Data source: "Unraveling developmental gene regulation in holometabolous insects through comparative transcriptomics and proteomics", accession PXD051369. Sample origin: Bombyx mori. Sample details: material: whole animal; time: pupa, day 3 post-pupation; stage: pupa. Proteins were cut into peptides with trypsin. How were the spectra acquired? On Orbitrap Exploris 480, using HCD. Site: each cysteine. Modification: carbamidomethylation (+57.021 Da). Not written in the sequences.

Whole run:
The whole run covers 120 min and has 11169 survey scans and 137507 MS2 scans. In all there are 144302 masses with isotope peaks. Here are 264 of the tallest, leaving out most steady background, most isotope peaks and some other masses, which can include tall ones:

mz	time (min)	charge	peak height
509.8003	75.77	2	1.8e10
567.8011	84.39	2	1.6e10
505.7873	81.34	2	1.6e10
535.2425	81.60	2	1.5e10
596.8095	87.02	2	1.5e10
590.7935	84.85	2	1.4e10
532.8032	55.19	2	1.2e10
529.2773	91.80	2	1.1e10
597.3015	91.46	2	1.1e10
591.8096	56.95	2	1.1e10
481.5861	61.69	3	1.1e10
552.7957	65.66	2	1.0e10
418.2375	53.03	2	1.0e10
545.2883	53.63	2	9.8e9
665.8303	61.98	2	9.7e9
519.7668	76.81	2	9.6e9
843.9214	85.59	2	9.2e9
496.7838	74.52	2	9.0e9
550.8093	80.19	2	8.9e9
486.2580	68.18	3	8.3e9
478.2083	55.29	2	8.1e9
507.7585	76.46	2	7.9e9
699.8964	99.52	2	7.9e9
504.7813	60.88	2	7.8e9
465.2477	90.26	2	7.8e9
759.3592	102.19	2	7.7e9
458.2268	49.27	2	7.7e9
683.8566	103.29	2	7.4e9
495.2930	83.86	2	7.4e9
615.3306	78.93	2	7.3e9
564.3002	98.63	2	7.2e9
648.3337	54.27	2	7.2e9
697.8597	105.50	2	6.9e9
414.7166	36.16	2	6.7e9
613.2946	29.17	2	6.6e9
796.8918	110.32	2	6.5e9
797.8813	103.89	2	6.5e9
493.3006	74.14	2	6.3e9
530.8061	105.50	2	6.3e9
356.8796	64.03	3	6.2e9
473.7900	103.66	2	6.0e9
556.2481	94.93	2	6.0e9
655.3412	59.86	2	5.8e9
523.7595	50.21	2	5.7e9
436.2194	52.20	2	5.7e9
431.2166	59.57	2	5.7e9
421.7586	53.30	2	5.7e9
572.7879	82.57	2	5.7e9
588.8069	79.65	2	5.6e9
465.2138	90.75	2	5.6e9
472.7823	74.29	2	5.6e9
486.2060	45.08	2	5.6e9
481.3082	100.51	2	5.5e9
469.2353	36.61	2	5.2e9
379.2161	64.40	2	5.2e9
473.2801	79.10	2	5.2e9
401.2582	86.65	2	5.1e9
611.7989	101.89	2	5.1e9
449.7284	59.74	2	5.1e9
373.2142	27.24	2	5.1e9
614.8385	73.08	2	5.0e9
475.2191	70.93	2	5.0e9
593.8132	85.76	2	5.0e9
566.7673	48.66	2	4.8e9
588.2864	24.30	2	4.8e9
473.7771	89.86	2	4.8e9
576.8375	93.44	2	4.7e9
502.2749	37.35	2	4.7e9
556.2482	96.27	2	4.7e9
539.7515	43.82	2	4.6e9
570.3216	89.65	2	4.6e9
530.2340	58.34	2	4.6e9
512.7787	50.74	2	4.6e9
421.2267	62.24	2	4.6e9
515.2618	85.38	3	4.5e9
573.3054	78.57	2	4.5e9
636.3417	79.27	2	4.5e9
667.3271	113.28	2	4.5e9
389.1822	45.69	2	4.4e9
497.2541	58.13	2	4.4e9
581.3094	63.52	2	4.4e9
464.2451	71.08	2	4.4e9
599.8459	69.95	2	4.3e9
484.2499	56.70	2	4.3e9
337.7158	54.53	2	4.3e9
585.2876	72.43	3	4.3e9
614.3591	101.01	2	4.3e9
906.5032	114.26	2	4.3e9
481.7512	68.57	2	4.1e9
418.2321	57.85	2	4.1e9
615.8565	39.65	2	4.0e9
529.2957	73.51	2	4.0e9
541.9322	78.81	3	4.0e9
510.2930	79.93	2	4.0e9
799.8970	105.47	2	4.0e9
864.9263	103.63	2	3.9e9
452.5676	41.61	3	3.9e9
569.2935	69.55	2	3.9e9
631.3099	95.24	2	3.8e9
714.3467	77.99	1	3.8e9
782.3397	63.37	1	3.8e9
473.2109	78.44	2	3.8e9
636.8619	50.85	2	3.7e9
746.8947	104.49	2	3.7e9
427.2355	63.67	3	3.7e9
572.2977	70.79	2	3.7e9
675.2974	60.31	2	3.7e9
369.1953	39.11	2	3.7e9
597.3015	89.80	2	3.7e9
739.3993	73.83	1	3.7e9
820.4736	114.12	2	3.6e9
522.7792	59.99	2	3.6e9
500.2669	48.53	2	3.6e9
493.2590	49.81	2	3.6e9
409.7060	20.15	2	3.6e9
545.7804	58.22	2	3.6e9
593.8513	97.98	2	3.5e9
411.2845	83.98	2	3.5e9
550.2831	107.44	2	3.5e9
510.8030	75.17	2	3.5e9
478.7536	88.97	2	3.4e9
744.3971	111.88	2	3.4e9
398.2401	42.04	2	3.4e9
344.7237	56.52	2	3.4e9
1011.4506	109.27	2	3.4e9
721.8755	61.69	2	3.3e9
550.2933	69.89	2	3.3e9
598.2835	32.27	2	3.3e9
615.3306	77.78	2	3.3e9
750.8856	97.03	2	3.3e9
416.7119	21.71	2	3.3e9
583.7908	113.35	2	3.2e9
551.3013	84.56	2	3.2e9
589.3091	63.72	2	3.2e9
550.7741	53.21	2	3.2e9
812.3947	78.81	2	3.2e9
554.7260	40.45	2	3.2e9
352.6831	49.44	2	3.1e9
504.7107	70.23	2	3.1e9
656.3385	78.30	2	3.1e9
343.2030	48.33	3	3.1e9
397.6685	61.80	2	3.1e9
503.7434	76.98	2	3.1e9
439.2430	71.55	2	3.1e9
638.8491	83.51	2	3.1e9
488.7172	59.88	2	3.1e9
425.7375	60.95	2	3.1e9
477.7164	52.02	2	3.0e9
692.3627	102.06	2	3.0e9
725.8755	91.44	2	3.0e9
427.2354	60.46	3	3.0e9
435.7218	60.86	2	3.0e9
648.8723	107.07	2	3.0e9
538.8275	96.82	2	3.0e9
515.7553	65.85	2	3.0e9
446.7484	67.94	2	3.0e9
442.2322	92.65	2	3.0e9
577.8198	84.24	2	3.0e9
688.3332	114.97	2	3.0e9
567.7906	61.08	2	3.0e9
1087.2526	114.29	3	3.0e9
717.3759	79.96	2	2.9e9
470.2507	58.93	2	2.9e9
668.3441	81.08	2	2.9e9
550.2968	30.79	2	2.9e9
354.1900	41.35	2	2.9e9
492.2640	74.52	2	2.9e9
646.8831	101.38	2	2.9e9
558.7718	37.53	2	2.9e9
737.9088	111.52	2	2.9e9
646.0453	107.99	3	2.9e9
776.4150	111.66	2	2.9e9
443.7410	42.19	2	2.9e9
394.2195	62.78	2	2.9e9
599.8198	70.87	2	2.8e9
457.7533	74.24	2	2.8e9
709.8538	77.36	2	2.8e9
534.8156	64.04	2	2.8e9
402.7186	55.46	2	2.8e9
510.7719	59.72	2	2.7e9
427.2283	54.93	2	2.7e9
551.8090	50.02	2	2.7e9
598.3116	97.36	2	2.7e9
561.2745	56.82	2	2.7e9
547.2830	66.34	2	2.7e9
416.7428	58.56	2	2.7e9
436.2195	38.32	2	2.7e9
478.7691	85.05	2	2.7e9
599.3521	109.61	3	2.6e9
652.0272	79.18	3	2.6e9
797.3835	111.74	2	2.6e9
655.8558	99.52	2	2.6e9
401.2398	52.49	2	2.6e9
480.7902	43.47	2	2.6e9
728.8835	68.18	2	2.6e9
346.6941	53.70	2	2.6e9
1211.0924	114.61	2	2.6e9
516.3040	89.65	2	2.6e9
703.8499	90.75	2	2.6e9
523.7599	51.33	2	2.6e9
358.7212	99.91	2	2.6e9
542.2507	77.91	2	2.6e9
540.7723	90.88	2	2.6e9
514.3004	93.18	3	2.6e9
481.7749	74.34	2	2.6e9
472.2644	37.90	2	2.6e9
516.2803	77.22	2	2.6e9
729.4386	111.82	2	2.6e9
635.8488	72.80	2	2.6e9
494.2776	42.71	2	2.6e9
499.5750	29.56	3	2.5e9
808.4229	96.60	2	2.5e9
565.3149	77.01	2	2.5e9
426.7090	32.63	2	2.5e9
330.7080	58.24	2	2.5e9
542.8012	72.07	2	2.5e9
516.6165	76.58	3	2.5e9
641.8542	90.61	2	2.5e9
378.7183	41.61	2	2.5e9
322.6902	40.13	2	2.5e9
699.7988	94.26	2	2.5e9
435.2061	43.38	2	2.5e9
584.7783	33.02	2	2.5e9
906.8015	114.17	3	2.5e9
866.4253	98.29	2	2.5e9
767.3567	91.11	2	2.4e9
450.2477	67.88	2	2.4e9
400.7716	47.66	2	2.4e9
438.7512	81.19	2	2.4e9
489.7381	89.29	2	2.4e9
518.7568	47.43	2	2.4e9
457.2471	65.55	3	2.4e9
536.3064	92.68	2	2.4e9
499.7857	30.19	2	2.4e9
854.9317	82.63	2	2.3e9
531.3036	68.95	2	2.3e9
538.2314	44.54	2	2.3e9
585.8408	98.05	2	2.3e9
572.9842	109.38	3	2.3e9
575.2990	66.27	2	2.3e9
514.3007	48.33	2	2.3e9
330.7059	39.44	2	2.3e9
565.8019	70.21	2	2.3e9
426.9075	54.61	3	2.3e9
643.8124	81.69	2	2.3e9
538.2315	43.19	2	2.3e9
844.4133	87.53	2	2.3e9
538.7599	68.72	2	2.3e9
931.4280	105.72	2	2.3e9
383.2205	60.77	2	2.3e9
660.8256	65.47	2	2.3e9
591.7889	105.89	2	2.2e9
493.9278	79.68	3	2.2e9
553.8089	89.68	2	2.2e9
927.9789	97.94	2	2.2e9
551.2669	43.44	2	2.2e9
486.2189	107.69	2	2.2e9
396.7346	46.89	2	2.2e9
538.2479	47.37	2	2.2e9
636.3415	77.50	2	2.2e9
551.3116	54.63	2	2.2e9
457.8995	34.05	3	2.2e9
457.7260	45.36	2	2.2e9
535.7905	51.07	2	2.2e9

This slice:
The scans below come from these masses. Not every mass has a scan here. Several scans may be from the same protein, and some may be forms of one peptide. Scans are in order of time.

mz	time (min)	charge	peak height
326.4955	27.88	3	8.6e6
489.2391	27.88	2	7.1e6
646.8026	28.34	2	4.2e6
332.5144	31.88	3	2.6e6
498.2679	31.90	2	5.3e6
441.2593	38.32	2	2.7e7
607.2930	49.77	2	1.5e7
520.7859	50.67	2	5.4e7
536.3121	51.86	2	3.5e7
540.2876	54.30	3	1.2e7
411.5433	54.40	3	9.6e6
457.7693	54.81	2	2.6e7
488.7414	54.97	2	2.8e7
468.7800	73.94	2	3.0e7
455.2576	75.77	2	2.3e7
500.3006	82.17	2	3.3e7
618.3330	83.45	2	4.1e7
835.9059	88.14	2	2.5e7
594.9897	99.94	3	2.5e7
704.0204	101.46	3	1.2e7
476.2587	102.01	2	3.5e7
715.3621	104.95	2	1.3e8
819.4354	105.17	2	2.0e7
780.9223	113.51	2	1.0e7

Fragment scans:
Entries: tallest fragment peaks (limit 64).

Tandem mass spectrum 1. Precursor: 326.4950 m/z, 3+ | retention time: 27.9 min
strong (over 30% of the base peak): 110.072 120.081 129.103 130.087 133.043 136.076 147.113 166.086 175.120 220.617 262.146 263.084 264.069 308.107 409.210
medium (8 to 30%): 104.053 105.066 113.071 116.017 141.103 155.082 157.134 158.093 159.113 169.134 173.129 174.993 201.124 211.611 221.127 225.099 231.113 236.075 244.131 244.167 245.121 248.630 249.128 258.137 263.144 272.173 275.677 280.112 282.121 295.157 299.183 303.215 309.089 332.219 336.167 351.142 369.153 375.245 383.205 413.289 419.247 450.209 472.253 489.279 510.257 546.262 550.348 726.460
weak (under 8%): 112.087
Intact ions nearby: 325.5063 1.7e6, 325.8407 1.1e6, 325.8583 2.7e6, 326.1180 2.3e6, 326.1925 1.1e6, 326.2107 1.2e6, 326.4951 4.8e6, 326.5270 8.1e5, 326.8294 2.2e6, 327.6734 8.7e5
Assignments:
110.07: Imm-H
120.08: Imm-F
129.10: y1-18
130.09: y1-17
147.11: y1
244.13: y2-18
282.12: b3
351.14: b4-18
369.15: b4
409.21: y3
450.21: b5-18
510.26: y4
Candidate: GSHSVTFDK
Reliability: very high

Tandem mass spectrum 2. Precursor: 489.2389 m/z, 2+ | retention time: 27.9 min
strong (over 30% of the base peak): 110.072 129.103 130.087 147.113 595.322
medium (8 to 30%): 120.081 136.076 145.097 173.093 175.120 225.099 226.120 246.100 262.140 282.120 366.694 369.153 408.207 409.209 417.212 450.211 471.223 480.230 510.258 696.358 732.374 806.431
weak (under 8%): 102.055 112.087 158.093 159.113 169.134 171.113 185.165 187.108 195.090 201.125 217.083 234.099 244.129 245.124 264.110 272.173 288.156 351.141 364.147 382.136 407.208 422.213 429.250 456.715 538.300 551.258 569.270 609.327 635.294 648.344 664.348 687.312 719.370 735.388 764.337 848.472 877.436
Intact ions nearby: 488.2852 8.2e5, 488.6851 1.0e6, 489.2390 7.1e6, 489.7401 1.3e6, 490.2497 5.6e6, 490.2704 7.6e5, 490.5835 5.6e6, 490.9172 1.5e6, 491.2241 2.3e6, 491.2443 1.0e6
The same neutral mass as scan 1, at another charge and at about the same time. Recurring here: scan 1's b3, b4, y1, y3 and y4.
Assignments:
110.07: Imm-H
120.08: Imm-F
129.10: y1-18
130.09: y1-17
147.11: y1
159.11: int SV-28
187.11: int SV
201.13: int VT
225.10: int SH
244.13: y2-18
262.14: y2
264.11: b3-18
282.12: b3
288.16: int SVT
351.14: b4-18
369.15: b4
408.21: y7-18^2
409.21: y3
417.21: y7^2
450.21: b5-18
480.23: p-18^2
510.26: y4
551.26: b6-18
569.27: b6
609.33: y5
696.36: y6
Candidate: GSHSVTFDK
Reliability: very high

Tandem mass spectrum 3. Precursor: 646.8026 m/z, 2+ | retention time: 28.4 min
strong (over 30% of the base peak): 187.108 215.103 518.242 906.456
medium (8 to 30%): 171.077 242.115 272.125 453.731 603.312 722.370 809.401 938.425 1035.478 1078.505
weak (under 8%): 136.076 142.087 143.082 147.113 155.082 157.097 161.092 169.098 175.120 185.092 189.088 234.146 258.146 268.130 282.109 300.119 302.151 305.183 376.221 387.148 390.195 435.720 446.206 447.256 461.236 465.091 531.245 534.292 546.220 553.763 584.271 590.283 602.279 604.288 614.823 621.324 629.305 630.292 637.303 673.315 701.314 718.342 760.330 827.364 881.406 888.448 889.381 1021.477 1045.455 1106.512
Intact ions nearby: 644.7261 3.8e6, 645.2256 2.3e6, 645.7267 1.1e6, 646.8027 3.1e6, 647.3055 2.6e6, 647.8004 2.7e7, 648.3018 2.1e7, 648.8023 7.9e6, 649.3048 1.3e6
Assignments:
143.08: int AA
147.11: y1
157.10: int VG
185.09: int PS
187.11: a2
215.10: b2
234.15: y2
272.13: b3
282.11: int DPS-18
300.12: int DPS
305.18: y3
376.22: y4
387.15: b4
447.26: y5
453.73: y10^2
531.25: y12-17^2
534.29: y6
603.31: y7-18
621.32: y7
722.37: y8
809.40: y9
888.45: y10-18
906.46: y10
1021.48: y11
1078.51: y12
Candidate: DVGDPSTSSAAASK
Reliability: very high
Further peaks fit a co-eluting peptide: STAPGYQEANEK (2+, m/z 647.80): b2 189.09, y4 461.24, y5 590.28, y6 718.34, y7 881.41, y8 938.43, y9 1035.48, y10 1106.51

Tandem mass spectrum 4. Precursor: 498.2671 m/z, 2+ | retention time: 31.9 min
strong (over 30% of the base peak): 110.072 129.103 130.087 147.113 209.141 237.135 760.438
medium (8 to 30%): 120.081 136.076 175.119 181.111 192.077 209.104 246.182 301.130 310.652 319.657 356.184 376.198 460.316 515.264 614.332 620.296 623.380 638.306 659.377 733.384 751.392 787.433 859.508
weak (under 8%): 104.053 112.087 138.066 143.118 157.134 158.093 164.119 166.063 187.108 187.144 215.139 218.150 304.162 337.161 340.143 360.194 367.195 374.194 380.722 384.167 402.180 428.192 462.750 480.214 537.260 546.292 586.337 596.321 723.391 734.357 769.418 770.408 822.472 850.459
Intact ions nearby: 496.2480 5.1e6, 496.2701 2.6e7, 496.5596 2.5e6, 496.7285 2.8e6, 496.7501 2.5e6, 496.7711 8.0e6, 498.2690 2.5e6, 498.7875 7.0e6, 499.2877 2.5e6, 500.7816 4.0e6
Assignments:
110.07: Imm-H
112.09: Imm-R-17
158.09: y1-17
175.12: y1
181.11: a2
209.10: b2
304.16: y2
337.16: b3
462.75: y7^2
546.29: y4
659.38: y5
769.42: y6-18
770.41: y6-17
787.43: y6
Candidate: AHQLLEER
Reliability: high

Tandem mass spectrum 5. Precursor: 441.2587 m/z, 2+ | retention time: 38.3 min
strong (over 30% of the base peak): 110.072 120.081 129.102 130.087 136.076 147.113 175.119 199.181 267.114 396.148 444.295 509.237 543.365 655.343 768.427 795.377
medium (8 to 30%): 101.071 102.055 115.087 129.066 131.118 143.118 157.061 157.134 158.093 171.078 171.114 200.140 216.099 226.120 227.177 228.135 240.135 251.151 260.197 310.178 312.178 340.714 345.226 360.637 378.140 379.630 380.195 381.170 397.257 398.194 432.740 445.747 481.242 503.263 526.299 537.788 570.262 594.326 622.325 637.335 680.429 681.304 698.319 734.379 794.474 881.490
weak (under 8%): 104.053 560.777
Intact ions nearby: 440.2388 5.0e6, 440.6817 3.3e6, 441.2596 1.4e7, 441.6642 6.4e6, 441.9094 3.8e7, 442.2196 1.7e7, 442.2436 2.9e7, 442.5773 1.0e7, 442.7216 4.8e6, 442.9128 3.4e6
Assignments:
102.06: Imm-E
110.07: Imm-H
129.10: y1-18
130.09: y1-17
147.11: y1
199.18: a2
227.18: b2
260.20: y2
380.20: int EHL
397.26: y3
509.24: int LEEH
526.30: y4
594.33: a5
622.33: b5
637.34: y5-18
655.34: y5
768.43: y6
Candidate: LLEEHLK
Reliability: high

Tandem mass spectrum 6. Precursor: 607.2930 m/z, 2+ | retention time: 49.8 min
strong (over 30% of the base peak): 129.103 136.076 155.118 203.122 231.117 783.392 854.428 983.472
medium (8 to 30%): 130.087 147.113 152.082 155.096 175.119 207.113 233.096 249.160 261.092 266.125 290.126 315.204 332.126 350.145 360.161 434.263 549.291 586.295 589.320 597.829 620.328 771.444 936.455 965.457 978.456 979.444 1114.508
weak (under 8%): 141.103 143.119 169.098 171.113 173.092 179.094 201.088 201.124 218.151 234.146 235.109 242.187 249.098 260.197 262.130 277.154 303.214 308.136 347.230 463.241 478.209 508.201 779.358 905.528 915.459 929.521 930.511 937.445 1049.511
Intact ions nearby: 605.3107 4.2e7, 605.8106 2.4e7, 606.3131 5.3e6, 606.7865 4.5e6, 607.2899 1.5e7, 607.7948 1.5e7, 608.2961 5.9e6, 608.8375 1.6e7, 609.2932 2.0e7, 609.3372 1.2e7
Assignments:
129.10: y1-18
130.09: y1-17
136.08: Imm-Y
147.11: y1
173.09: int EA-28
201.09: int EA
201.12: int SI
203.12: a2
207.11: int AY-28
231.12: b2
233.10: int ME-28
235.11: int AY
242.19: y2-18
260.20: y2
261.09: int ME
332.13: int MEA
347.23: y3
360.16: b3
434.26: y4
549.29: y5
620.33: y6
783.39: y7
854.43: y8
965.46: y9-18
983.47: y9
1114.51: y10
Candidate: VMEAYADSSIK
Reliability: very high

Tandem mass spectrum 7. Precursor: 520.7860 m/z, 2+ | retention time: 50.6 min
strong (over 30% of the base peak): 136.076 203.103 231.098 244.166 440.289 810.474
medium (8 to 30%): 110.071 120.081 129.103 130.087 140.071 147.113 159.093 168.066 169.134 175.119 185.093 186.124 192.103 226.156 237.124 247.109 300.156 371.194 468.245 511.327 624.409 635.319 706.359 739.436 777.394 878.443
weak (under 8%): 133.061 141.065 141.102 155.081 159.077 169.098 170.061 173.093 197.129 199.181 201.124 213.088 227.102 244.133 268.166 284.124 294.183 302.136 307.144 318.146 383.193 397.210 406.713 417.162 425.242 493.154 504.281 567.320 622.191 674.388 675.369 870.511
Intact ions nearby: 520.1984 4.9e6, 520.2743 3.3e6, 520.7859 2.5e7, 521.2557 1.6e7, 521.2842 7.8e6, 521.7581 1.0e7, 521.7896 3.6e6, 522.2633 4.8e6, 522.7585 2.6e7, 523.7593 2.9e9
Assignments:
129.10: y1-18
130.09: y1-17
141.10: int AP-28
147.11: y1
169.10: int AP
169.13: int PV-28
197.13: int PV
203.10: a2
213.09: b2-18
226.16: y2-18
231.10: b2
244.17: y2
268.17: int APV
284.12: b3-18
294.18: int PVP
300.16: int ADL
302.14: b3
371.19: int ADLA
397.21: int DLAP
417.16: b4
440.29: y4
511.33: y5
624.41: y6
739.44: y7
810.47: y8
Candidate: TEADLAPVPK
Reliability: very high

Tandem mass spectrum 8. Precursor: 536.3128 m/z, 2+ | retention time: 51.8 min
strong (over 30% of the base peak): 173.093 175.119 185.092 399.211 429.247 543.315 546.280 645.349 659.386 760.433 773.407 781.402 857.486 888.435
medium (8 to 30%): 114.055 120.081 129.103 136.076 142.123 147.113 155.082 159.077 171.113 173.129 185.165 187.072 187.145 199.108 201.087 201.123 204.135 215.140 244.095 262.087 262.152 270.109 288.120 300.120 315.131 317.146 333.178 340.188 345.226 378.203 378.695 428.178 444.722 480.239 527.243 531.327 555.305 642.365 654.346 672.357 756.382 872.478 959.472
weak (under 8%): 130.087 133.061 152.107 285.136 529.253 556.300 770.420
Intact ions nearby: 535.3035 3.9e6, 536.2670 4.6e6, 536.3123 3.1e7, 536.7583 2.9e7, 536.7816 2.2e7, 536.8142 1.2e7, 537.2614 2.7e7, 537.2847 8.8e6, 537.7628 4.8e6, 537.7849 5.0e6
Assignments:
175.12: y1
187.15: a2
215.14: b2
317.15: int TQS
345.23: y3
429.25: y8^2
531.33: y5
642.37: y6-17
659.39: y6
760.43: y7
857.49: y8
Candidate: LTPTQSVGLR
Reliability: very high
Further peaks fit a co-eluting peptide: AESLEPLEGK (2+, m/z 536.78): y1 147.11, b2 201.09, y2 204.14, b3 288.12, y3 333.18, y5 543.32, y6 672.36, y8 872.48

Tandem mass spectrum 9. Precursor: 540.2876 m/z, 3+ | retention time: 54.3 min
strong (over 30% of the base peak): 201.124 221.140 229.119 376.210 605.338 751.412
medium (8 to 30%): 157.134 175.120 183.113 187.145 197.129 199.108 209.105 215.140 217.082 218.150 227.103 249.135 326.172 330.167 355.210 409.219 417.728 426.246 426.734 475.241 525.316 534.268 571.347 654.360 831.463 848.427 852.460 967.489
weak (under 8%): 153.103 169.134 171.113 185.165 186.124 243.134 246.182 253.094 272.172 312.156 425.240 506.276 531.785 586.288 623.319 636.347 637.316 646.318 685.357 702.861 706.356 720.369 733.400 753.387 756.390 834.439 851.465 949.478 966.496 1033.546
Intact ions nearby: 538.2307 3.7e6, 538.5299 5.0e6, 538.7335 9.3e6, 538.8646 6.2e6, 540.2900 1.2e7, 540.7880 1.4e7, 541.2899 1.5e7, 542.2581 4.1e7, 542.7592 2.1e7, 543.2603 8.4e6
Assignments:
175.12: y1
187.15: a2
197.13: b2-18
215.14: b2
409.22: y3
605.34: y5
637.32: y11-18^2
646.32: y11^2
702.86: y12^2
720.37: y6
753.39: y13^2
848.43: y7
1033.55: y9
Candidate: ITLEEGKQDPVAYR
Reliability: very high

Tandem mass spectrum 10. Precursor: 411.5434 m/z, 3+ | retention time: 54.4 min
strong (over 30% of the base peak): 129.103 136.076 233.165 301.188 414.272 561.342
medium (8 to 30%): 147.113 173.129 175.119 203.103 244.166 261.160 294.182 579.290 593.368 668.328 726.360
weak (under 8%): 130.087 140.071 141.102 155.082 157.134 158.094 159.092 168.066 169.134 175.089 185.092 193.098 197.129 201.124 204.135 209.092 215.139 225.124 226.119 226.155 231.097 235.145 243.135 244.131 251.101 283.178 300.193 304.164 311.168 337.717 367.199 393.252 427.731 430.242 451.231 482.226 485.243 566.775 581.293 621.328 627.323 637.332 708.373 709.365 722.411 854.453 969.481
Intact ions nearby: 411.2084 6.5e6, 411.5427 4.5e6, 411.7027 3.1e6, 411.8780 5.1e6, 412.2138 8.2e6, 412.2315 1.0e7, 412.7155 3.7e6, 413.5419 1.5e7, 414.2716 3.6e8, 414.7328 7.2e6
Assignments:
136.08: Imm-Y
158.09: y1-17
175.12: y1
226.12: y3^2
235.15: a2
304.16: y2
427.73: y6^2
451.23: y3
485.24: y7^2
566.78: y8^2
579.29: y4
726.36: y5
854.45: y6
969.48: y7
Candidate: VYDKFQFER with an M+1 precursor
Reliability: very high

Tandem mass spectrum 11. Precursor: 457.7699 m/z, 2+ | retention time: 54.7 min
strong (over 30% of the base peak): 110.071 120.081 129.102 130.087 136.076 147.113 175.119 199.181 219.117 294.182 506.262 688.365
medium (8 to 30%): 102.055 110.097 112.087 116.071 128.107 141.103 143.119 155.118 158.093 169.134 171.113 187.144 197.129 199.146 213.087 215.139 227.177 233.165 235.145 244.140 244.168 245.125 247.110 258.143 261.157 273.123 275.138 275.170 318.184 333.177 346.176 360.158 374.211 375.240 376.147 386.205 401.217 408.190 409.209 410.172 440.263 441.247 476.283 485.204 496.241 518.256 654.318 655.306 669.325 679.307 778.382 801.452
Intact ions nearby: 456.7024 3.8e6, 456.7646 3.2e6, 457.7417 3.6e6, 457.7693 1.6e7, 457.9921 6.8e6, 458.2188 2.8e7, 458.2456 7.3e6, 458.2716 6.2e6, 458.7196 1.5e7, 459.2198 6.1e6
Assignments:
102.06: Imm-E
129.10: y1-18
130.09: y1-17
147.11: y1
199.18: a2
227.18: b2
258.14: y2-17
275.17: y2
386.21: y3-18
518.26: y4
688.37: y6
801.45: y7
Candidate: LLGLNEQK
Reliability: moderate
Further peaks fit a co-eluting peptide: M[Oxidation]VYPDFK (2+, m/z 458.22): b2 247.11, y2 294.18, y3 409.21, b3 410.17, y4 506.26, y5 669.33

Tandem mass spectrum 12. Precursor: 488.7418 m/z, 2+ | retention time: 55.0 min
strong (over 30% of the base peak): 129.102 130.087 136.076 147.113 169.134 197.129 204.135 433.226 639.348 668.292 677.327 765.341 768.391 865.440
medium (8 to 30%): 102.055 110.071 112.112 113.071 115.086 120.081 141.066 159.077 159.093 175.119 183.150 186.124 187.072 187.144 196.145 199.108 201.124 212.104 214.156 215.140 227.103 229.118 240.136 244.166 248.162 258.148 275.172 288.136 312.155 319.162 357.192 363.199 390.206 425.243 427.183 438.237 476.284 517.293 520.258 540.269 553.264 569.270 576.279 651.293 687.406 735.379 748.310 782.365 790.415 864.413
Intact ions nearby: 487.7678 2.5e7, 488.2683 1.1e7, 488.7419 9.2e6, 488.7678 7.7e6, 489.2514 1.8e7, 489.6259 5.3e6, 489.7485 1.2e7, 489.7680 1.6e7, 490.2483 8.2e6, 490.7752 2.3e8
Assignments:
129.10: y1-18
130.09: y1-17
147.11: y1
159.08: a2
159.09: Imm-W
186.12: y2-18
187.07: b2
204.14: y2
319.16: y3
569.27: b5-18
576.28: y5
677.33: y6
790.42: y7
Candidate: ADLTWADGK
Reliability: very high

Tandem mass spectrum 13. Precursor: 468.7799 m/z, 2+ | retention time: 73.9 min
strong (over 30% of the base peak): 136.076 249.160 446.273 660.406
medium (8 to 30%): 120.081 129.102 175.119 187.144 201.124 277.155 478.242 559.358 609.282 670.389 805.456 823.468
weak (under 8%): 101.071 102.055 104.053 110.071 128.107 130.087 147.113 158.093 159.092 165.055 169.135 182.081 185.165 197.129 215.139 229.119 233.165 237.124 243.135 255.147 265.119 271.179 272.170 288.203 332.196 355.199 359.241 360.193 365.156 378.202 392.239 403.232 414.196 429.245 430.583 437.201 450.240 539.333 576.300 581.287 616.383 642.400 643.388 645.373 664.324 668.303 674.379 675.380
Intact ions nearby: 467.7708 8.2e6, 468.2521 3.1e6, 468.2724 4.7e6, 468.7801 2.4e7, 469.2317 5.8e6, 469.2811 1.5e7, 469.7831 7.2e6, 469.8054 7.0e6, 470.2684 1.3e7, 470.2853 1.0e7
Assignments:
136.08: Imm-Y
158.09: y1-17
175.12: y1
187.14: int TL-28
197.13: int TL-18
201.12: int LS
215.14: int TL
237.12: int YT-28
249.16: a2
265.12: int YT
271.18: y2-17
277.16: b2
288.20: y2
359.24: y3
360.19: b3-18
378.20: b3
403.23: y7-18^2
429.25: y4-17
446.27: y4
559.36: y5
642.40: y6-18
660.41: y6
805.46: y7-18
823.47: y7
Candidate: LYTLSALR
Reliability: very high

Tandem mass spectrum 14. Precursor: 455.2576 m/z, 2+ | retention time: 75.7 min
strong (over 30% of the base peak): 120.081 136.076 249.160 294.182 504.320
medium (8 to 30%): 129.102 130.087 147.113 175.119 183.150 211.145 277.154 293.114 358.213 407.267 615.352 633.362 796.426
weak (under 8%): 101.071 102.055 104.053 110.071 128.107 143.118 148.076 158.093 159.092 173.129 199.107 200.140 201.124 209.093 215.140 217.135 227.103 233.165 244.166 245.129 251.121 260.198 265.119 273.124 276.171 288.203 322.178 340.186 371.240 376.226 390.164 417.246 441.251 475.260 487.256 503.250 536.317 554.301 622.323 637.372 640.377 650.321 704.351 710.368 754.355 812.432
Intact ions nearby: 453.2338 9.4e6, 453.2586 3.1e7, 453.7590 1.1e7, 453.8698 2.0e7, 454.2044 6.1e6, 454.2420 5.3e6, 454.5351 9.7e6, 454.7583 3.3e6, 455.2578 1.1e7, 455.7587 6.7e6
Assignments:
102.06: Imm-E
120.08: Imm-F
129.10: y1-18
130.09: y1-17
136.08: Imm-Y
147.11: y1
183.15: int PL-28
199.11: int EP-28
209.09: int EP-18
211.15: int PL
227.10: int EP
249.16: a2
265.12: int YE-28
276.17: y2-18
277.15: b2
293.11: int YE
294.18: y2
322.18: int EPL-18
340.19: int EPL
358.21: int PLF
390.16: int YEP
407.27: y3
487.26: int EPLF
503.25: b4
504.32: y4
615.35: y5-18
633.36: y5
796.43: y6
Candidate: LYEPLFK
Reliability: very high

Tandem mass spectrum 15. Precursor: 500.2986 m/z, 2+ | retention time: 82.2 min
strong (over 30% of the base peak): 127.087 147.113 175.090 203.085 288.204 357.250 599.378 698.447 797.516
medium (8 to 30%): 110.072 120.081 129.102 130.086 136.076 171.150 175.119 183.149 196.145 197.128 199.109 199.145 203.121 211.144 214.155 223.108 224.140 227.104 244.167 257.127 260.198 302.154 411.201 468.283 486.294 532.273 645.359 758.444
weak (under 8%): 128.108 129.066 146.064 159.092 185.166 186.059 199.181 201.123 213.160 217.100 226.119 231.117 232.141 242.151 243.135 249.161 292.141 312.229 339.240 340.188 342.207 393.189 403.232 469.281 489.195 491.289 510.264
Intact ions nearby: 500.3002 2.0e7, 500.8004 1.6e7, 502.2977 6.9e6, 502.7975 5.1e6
Assignments:
129.10: y1-18
130.09: y1-17
147.11: y1
171.15: int VV-28
175.09: a2
183.15: int PL-28
185.17: int VL-28
199.11: int EP-28
199.15: int VV
203.09: b2
203.12: int MV-28
211.14: int PL
213.16: int VL
227.10: int EP
231.12: int MV
243.14: int LE
260.20: y2
302.15: b3
312.23: int VVL
339.24: y3-18
340.19: int LEP
357.25: y3
468.28: y4-18
486.29: y4
599.38: y5
698.45: y6
797.52: y7
Candidate: AMVVLEPLK
Reliability: very high

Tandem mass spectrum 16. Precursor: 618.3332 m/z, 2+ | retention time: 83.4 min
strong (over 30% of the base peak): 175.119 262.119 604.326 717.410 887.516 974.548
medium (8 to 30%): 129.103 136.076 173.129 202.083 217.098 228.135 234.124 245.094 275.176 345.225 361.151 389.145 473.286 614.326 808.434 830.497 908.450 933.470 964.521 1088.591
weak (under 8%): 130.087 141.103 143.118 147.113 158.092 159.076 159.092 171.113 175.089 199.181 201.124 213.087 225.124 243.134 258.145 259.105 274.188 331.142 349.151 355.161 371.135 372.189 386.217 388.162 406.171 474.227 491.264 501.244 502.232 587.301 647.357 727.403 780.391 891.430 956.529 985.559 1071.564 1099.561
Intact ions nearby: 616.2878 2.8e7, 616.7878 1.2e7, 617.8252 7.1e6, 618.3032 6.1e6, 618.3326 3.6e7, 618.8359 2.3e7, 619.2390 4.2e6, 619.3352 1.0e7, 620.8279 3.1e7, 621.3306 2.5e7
Assignments:
143.12: int GI-28
158.09: y1-17
171.11: int GI
175.12: y1
202.08: int NS
234.12: a2
245.09: b2-17
258.15: int SGI
259.11: int NSG
262.12: b2
274.19: y2
331.14: b3-18
345.23: y3
349.15: b3
372.19: int NSGI
388.16: b4-18
389.15: b4-17
406.17: b4
473.29: y4
501.24: b5-18
502.23: b5-17
587.30: y5-17
604.33: y5
614.33: b6-18
717.41: y6
830.50: y7
887.52: y8
956.53: y9-18
974.55: y9
1071.56: y10-17
1088.59: y10
Candidate: FNSGIIMQAVR
Reliability: very high

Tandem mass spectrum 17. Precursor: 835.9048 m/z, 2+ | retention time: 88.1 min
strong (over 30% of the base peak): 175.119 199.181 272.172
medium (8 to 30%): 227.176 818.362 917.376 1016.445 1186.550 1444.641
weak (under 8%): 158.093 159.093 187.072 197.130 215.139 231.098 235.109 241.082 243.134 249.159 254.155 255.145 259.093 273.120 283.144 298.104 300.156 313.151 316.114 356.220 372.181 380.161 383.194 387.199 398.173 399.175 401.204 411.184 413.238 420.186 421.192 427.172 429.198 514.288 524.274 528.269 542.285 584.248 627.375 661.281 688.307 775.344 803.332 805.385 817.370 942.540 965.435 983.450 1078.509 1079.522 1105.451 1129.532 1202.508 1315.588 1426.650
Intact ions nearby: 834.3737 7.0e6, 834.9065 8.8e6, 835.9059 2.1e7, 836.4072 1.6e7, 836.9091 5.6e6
Assignments:
158.09: y1-17
159.09: Imm-W
175.12: y1
187.07: int EG
199.18: a2
215.14: int IE-28
227.18: b2
231.10: int EE-28
241.08: int EE-18
243.13: int IE
255.15: y2-17
259.09: int EE
272.17: y2
298.10: int EEG-18
300.16: int EGI
316.11: int EEG
356.22: b3
387.20: y3
429.20: int IEEG
514.29: a5
524.27: b5-18
542.29: b5
688.31: y5
803.33: y6
917.38: y7
1016.45: y8
1129.53: y9
1186.55: y10
1315.59: y11
1444.64: y12
Candidate: LIEEGIVNDWDDPR
Reliability: very high

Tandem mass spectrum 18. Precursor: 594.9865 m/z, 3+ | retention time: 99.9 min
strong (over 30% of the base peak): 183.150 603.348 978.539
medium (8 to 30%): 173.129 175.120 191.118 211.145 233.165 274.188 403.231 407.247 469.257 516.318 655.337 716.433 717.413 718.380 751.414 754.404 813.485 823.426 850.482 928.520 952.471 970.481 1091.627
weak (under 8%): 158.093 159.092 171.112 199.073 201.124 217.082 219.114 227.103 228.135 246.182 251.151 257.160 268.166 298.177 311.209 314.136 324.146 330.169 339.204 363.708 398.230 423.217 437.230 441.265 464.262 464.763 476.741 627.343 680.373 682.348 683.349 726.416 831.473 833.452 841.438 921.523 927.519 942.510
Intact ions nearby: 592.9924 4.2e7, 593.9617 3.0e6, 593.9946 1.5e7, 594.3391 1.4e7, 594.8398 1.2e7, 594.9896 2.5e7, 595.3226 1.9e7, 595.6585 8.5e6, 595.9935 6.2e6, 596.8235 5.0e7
Assignments:
158.09: y1-17
159.09: Imm-W
173.13: int IS-28
175.12: y1
183.15: int PI-28
191.12: a2
199.07: int SE-18
201.12: int IS
211.15: int PI
217.08: int SE
219.11: b2
227.10: int EP
251.15: int IH
257.16: y2-17
274.19: y2
298.18: int PIS
314.14: int SEP
324.15: int HW
330.17: int SIE
403.23: y3
407.25: y7^2
423.22: int HWV
437.23: int IHW
441.27: a4
469.26: b4
476.74: b8-18^2
516.32: y4
603.35: y5
627.34: a5
655.34: b5
716.43: y6
754.40: b6
813.49: y7
823.43: b7-18
841.44: b7
952.47: b8-18
970.48: b8
Candidate: AFIHWVSEPISIEVR
Reliability: high

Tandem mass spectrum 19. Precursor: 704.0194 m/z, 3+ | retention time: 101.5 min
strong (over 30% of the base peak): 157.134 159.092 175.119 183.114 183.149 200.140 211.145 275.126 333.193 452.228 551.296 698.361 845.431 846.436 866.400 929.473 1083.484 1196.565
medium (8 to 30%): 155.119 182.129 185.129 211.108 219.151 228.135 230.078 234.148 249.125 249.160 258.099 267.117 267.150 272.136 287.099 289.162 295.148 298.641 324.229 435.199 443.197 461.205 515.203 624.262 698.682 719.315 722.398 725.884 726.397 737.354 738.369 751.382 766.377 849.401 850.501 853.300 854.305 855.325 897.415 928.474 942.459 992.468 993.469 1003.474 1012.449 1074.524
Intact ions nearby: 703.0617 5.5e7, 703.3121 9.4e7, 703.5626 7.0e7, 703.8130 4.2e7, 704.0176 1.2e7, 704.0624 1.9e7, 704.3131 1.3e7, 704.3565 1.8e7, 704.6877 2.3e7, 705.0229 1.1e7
Assignments:
157.13: a2
175.12: y1
185.13: b2
751.38: y6
849.40: y15^2
897.42: y16-17^2
1003.47: y8
1074.52: y9
Candidate: AININFGYAAAHDGVCFLR with an M+1 precursor
Reliability: low

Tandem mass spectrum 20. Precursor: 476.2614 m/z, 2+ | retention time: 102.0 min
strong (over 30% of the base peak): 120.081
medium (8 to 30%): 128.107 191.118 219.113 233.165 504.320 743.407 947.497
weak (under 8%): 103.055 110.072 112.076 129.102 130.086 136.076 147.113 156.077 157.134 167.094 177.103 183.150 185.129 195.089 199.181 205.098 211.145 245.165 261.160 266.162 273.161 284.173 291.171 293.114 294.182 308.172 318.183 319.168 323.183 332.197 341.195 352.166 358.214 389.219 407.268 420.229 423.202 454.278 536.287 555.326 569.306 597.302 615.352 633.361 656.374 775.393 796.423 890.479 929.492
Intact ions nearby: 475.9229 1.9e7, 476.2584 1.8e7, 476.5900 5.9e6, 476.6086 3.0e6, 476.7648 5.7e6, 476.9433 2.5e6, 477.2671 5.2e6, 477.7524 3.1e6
Compared with scan 14, the neutral mass is about 42.01 Da heavier. Shared peaks include that scan's y1, y2, y3, y4, y5 and y6. Shifted by that mass: that scan's b2 to 319.17.
Assignments:
120.08: Imm-F
128.11: a1
129.10: y1-18
130.09: y1-17
136.08: Imm-Y
147.11: y1
183.15: int PL-28
211.15: int PL
233.17: int LF-28
261.16: int LF
291.17: a2
293.11: int YE
294.18: y2
319.17: b2
358.21: int PLF
407.27: y3
504.32: y4
615.35: y5-18
633.36: y5
796.42: y6
Candidate: [Acetyl]-LYEPLFK
Reliability: moderate

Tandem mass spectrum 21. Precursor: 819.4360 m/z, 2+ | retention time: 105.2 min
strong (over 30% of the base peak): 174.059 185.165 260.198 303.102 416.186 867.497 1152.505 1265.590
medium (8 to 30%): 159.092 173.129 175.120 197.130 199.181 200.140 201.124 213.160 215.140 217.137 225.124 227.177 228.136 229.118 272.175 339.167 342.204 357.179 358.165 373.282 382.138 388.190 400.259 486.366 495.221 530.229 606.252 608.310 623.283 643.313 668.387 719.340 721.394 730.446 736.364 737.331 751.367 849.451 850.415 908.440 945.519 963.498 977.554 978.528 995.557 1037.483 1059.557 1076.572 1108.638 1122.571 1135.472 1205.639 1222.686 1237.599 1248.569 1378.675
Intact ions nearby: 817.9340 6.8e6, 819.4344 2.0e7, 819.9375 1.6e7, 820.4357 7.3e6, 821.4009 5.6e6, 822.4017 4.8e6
Assignments:
174.06: b1
199.18: int LL-28
200.14: int LN-28
201.12: int DL-28
227.18: int LL
228.14: int LN
229.12: int DL
260.20: y2
303.10: b2
339.17: int ELN-18
342.20: int DLL
357.18: int ELN
358.17: int EDL
373.28: y3
382.14: int HED
388.19: a3
416.19: b3
486.37: y4
495.22: int HEDL
530.23: b4
643.31: b5
668.39: y11^2
730.45: y6
867.50: y7
908.44: b7
977.55: y8-18
978.53: y8-17
995.56: y8
1037.48: b8
1108.64: y9
1135.47: b9-17
1152.51: b9
1222.69: y10
1237.60: a10
1248.57: b10-17
1265.59: b10
1378.68: b11
Candidate: [Acetyl]-MELNLQHEDLLIK
Reliability: very high

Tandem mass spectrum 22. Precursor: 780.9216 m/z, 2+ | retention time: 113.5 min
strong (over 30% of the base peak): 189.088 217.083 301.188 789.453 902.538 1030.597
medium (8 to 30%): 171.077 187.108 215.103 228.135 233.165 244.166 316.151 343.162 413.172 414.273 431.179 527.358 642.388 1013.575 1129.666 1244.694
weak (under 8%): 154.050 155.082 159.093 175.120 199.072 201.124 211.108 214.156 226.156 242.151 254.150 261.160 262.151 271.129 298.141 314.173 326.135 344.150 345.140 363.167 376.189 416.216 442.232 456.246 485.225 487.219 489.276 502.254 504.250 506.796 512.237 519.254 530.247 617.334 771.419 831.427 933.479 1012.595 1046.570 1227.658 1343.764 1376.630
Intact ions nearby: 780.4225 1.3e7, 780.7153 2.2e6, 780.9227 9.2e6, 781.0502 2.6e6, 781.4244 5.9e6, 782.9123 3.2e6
Assignments:
155.08: int GP
187.11: int VD-28
189.09: a2
199.07: b2-18
214.16: int QI-28
215.10: int VD
217.08: b2
226.16: y2-18
228.14: int VQ
233.17: int IF-28
242.15: int QI
244.17: y2
261.16: int IF
298.14: b3-18
301.19: y3
314.17: int VDV
316.15: b3
343.16: int DVQ
376.19: int IFD
413.17: b4-18
414.27: y4
431.18: b4
442.23: int VDVQ
456.25: int DVQI
489.28: int IFDL
502.25: a5
504.25: int QIFD
506.80: y9-18^2
512.24: b5-18
527.36: y5
530.25: b5
642.39: y6
771.42: p-18^2
789.45: y7
902.54: y8
1012.60: y9-18
1013.58: y9-17
1030.60: y9
1129.67: y10
1227.66: y11-17
1244.69: y11
1343.76: y12
Candidate: SEVDVQIFDLLGPK with an M+1 precursor
Reliability: very high

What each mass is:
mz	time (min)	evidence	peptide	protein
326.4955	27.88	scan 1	GSHSVTFDK	Probable glutamine--tRNA ligase (A0A8R2R210)
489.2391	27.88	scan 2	GSHSVTFDK	Probable glutamine--tRNA ligase (A0A8R2R210)
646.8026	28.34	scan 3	DVGDPSTSSAAASK	UBA domain-containing protein (A0A8R1WH78)
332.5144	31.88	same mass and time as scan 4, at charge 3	AHQLLEER	UBA domain-containing protein (A0A8R1WH78)
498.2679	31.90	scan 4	AHQLLEER	UBA domain-containing protein (A0A8R1WH78)
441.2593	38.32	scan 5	LLEEHLK	Probable glutamine--tRNA ligase (A0A8R2R210)
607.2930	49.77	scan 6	VMEAYADSSIK	Probable glutamine--tRNA ligase (A0A8R2R210)
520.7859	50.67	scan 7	TEADLAPVPK	Probable glutamine--tRNA ligase (A0A8R2R210)
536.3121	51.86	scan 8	LTPTQSVGLR	Probable glutamine--tRNA ligase (A0A8R2R210)
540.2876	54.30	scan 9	ITLEEGKQDPVAYR	Probable glutamine--tRNA ligase (A0A8R2R210)
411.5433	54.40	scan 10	VYDKFQFER with an M+1 precursor	Probable glutamine--tRNA ligase (A0A8R2R210)
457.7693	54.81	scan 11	LLGLNEQK (uncertain)	Probable glutamine--tRNA ligase (A0A8R2R210), if the peptide is right
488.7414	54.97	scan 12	ADLTWADGK	Probable glutamine--tRNA ligase (A0A8R2R210)
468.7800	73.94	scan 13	LYTLSALR	Probable glutamine--tRNA ligase (A0A8R2R210)
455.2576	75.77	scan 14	LYEPLFK	Probable glutamine--tRNA ligase (A0A8R2R210)
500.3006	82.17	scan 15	AMVVLEPLK	Probable glutamine--tRNA ligase (A0A8R2R210)
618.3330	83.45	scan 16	FNSGIIMQAVR	Probable glutamine--tRNA ligase (A0A8R2R210)
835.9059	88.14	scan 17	LIEEGIVNDWDDPR	Probable glutamine--tRNA ligase (A0A8R2R210)
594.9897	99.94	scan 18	AFIHWVSEPISIEVR	Probable glutamine--tRNA ligase (A0A8R2R210)
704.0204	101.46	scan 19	AININFGYAAAHDGVCFLR with an M+1 precursor (uncertain)	Probable glutamine--tRNA ligase (A0A8R2R210), if the peptide is right
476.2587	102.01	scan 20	[Acetyl]-LYEPLFK (uncertain)	Probable glutamine--tRNA ligase (A0A8R2R210), if the peptide is right
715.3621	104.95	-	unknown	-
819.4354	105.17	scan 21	[Acetyl]-MELNLQHEDLLIK	UBA domain-containing protein (A0A8R1WH78)
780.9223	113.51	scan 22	SEVDVQIFDLLGPK with an M+1 precursor	Probable glutamine--tRNA ligase (A0A8R2R210)

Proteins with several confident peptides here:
- Scans 1, 2, 5, 6, 7, 8, 9, 10, 12, 13, 14, 15, 16, 17, 18 and 22: 15 peptides of Probable glutamine--tRNA ligase (A0A8R2R210). These scans cover residues 144-163, 167-190, 259-265, 413-426, 509-530, 575-583, 609-617, 637-646, 683-704, 729-739 and 743-751 of its 780 residues. Scans 11, 19 and 20 may belong here too.
- Scans 3, 4 and 21: 3 peptides of UBA domain-containing protein (A0A8R1WH78). These scans cover residues 1-13, 396-403 and 540-553 of its 608 residues.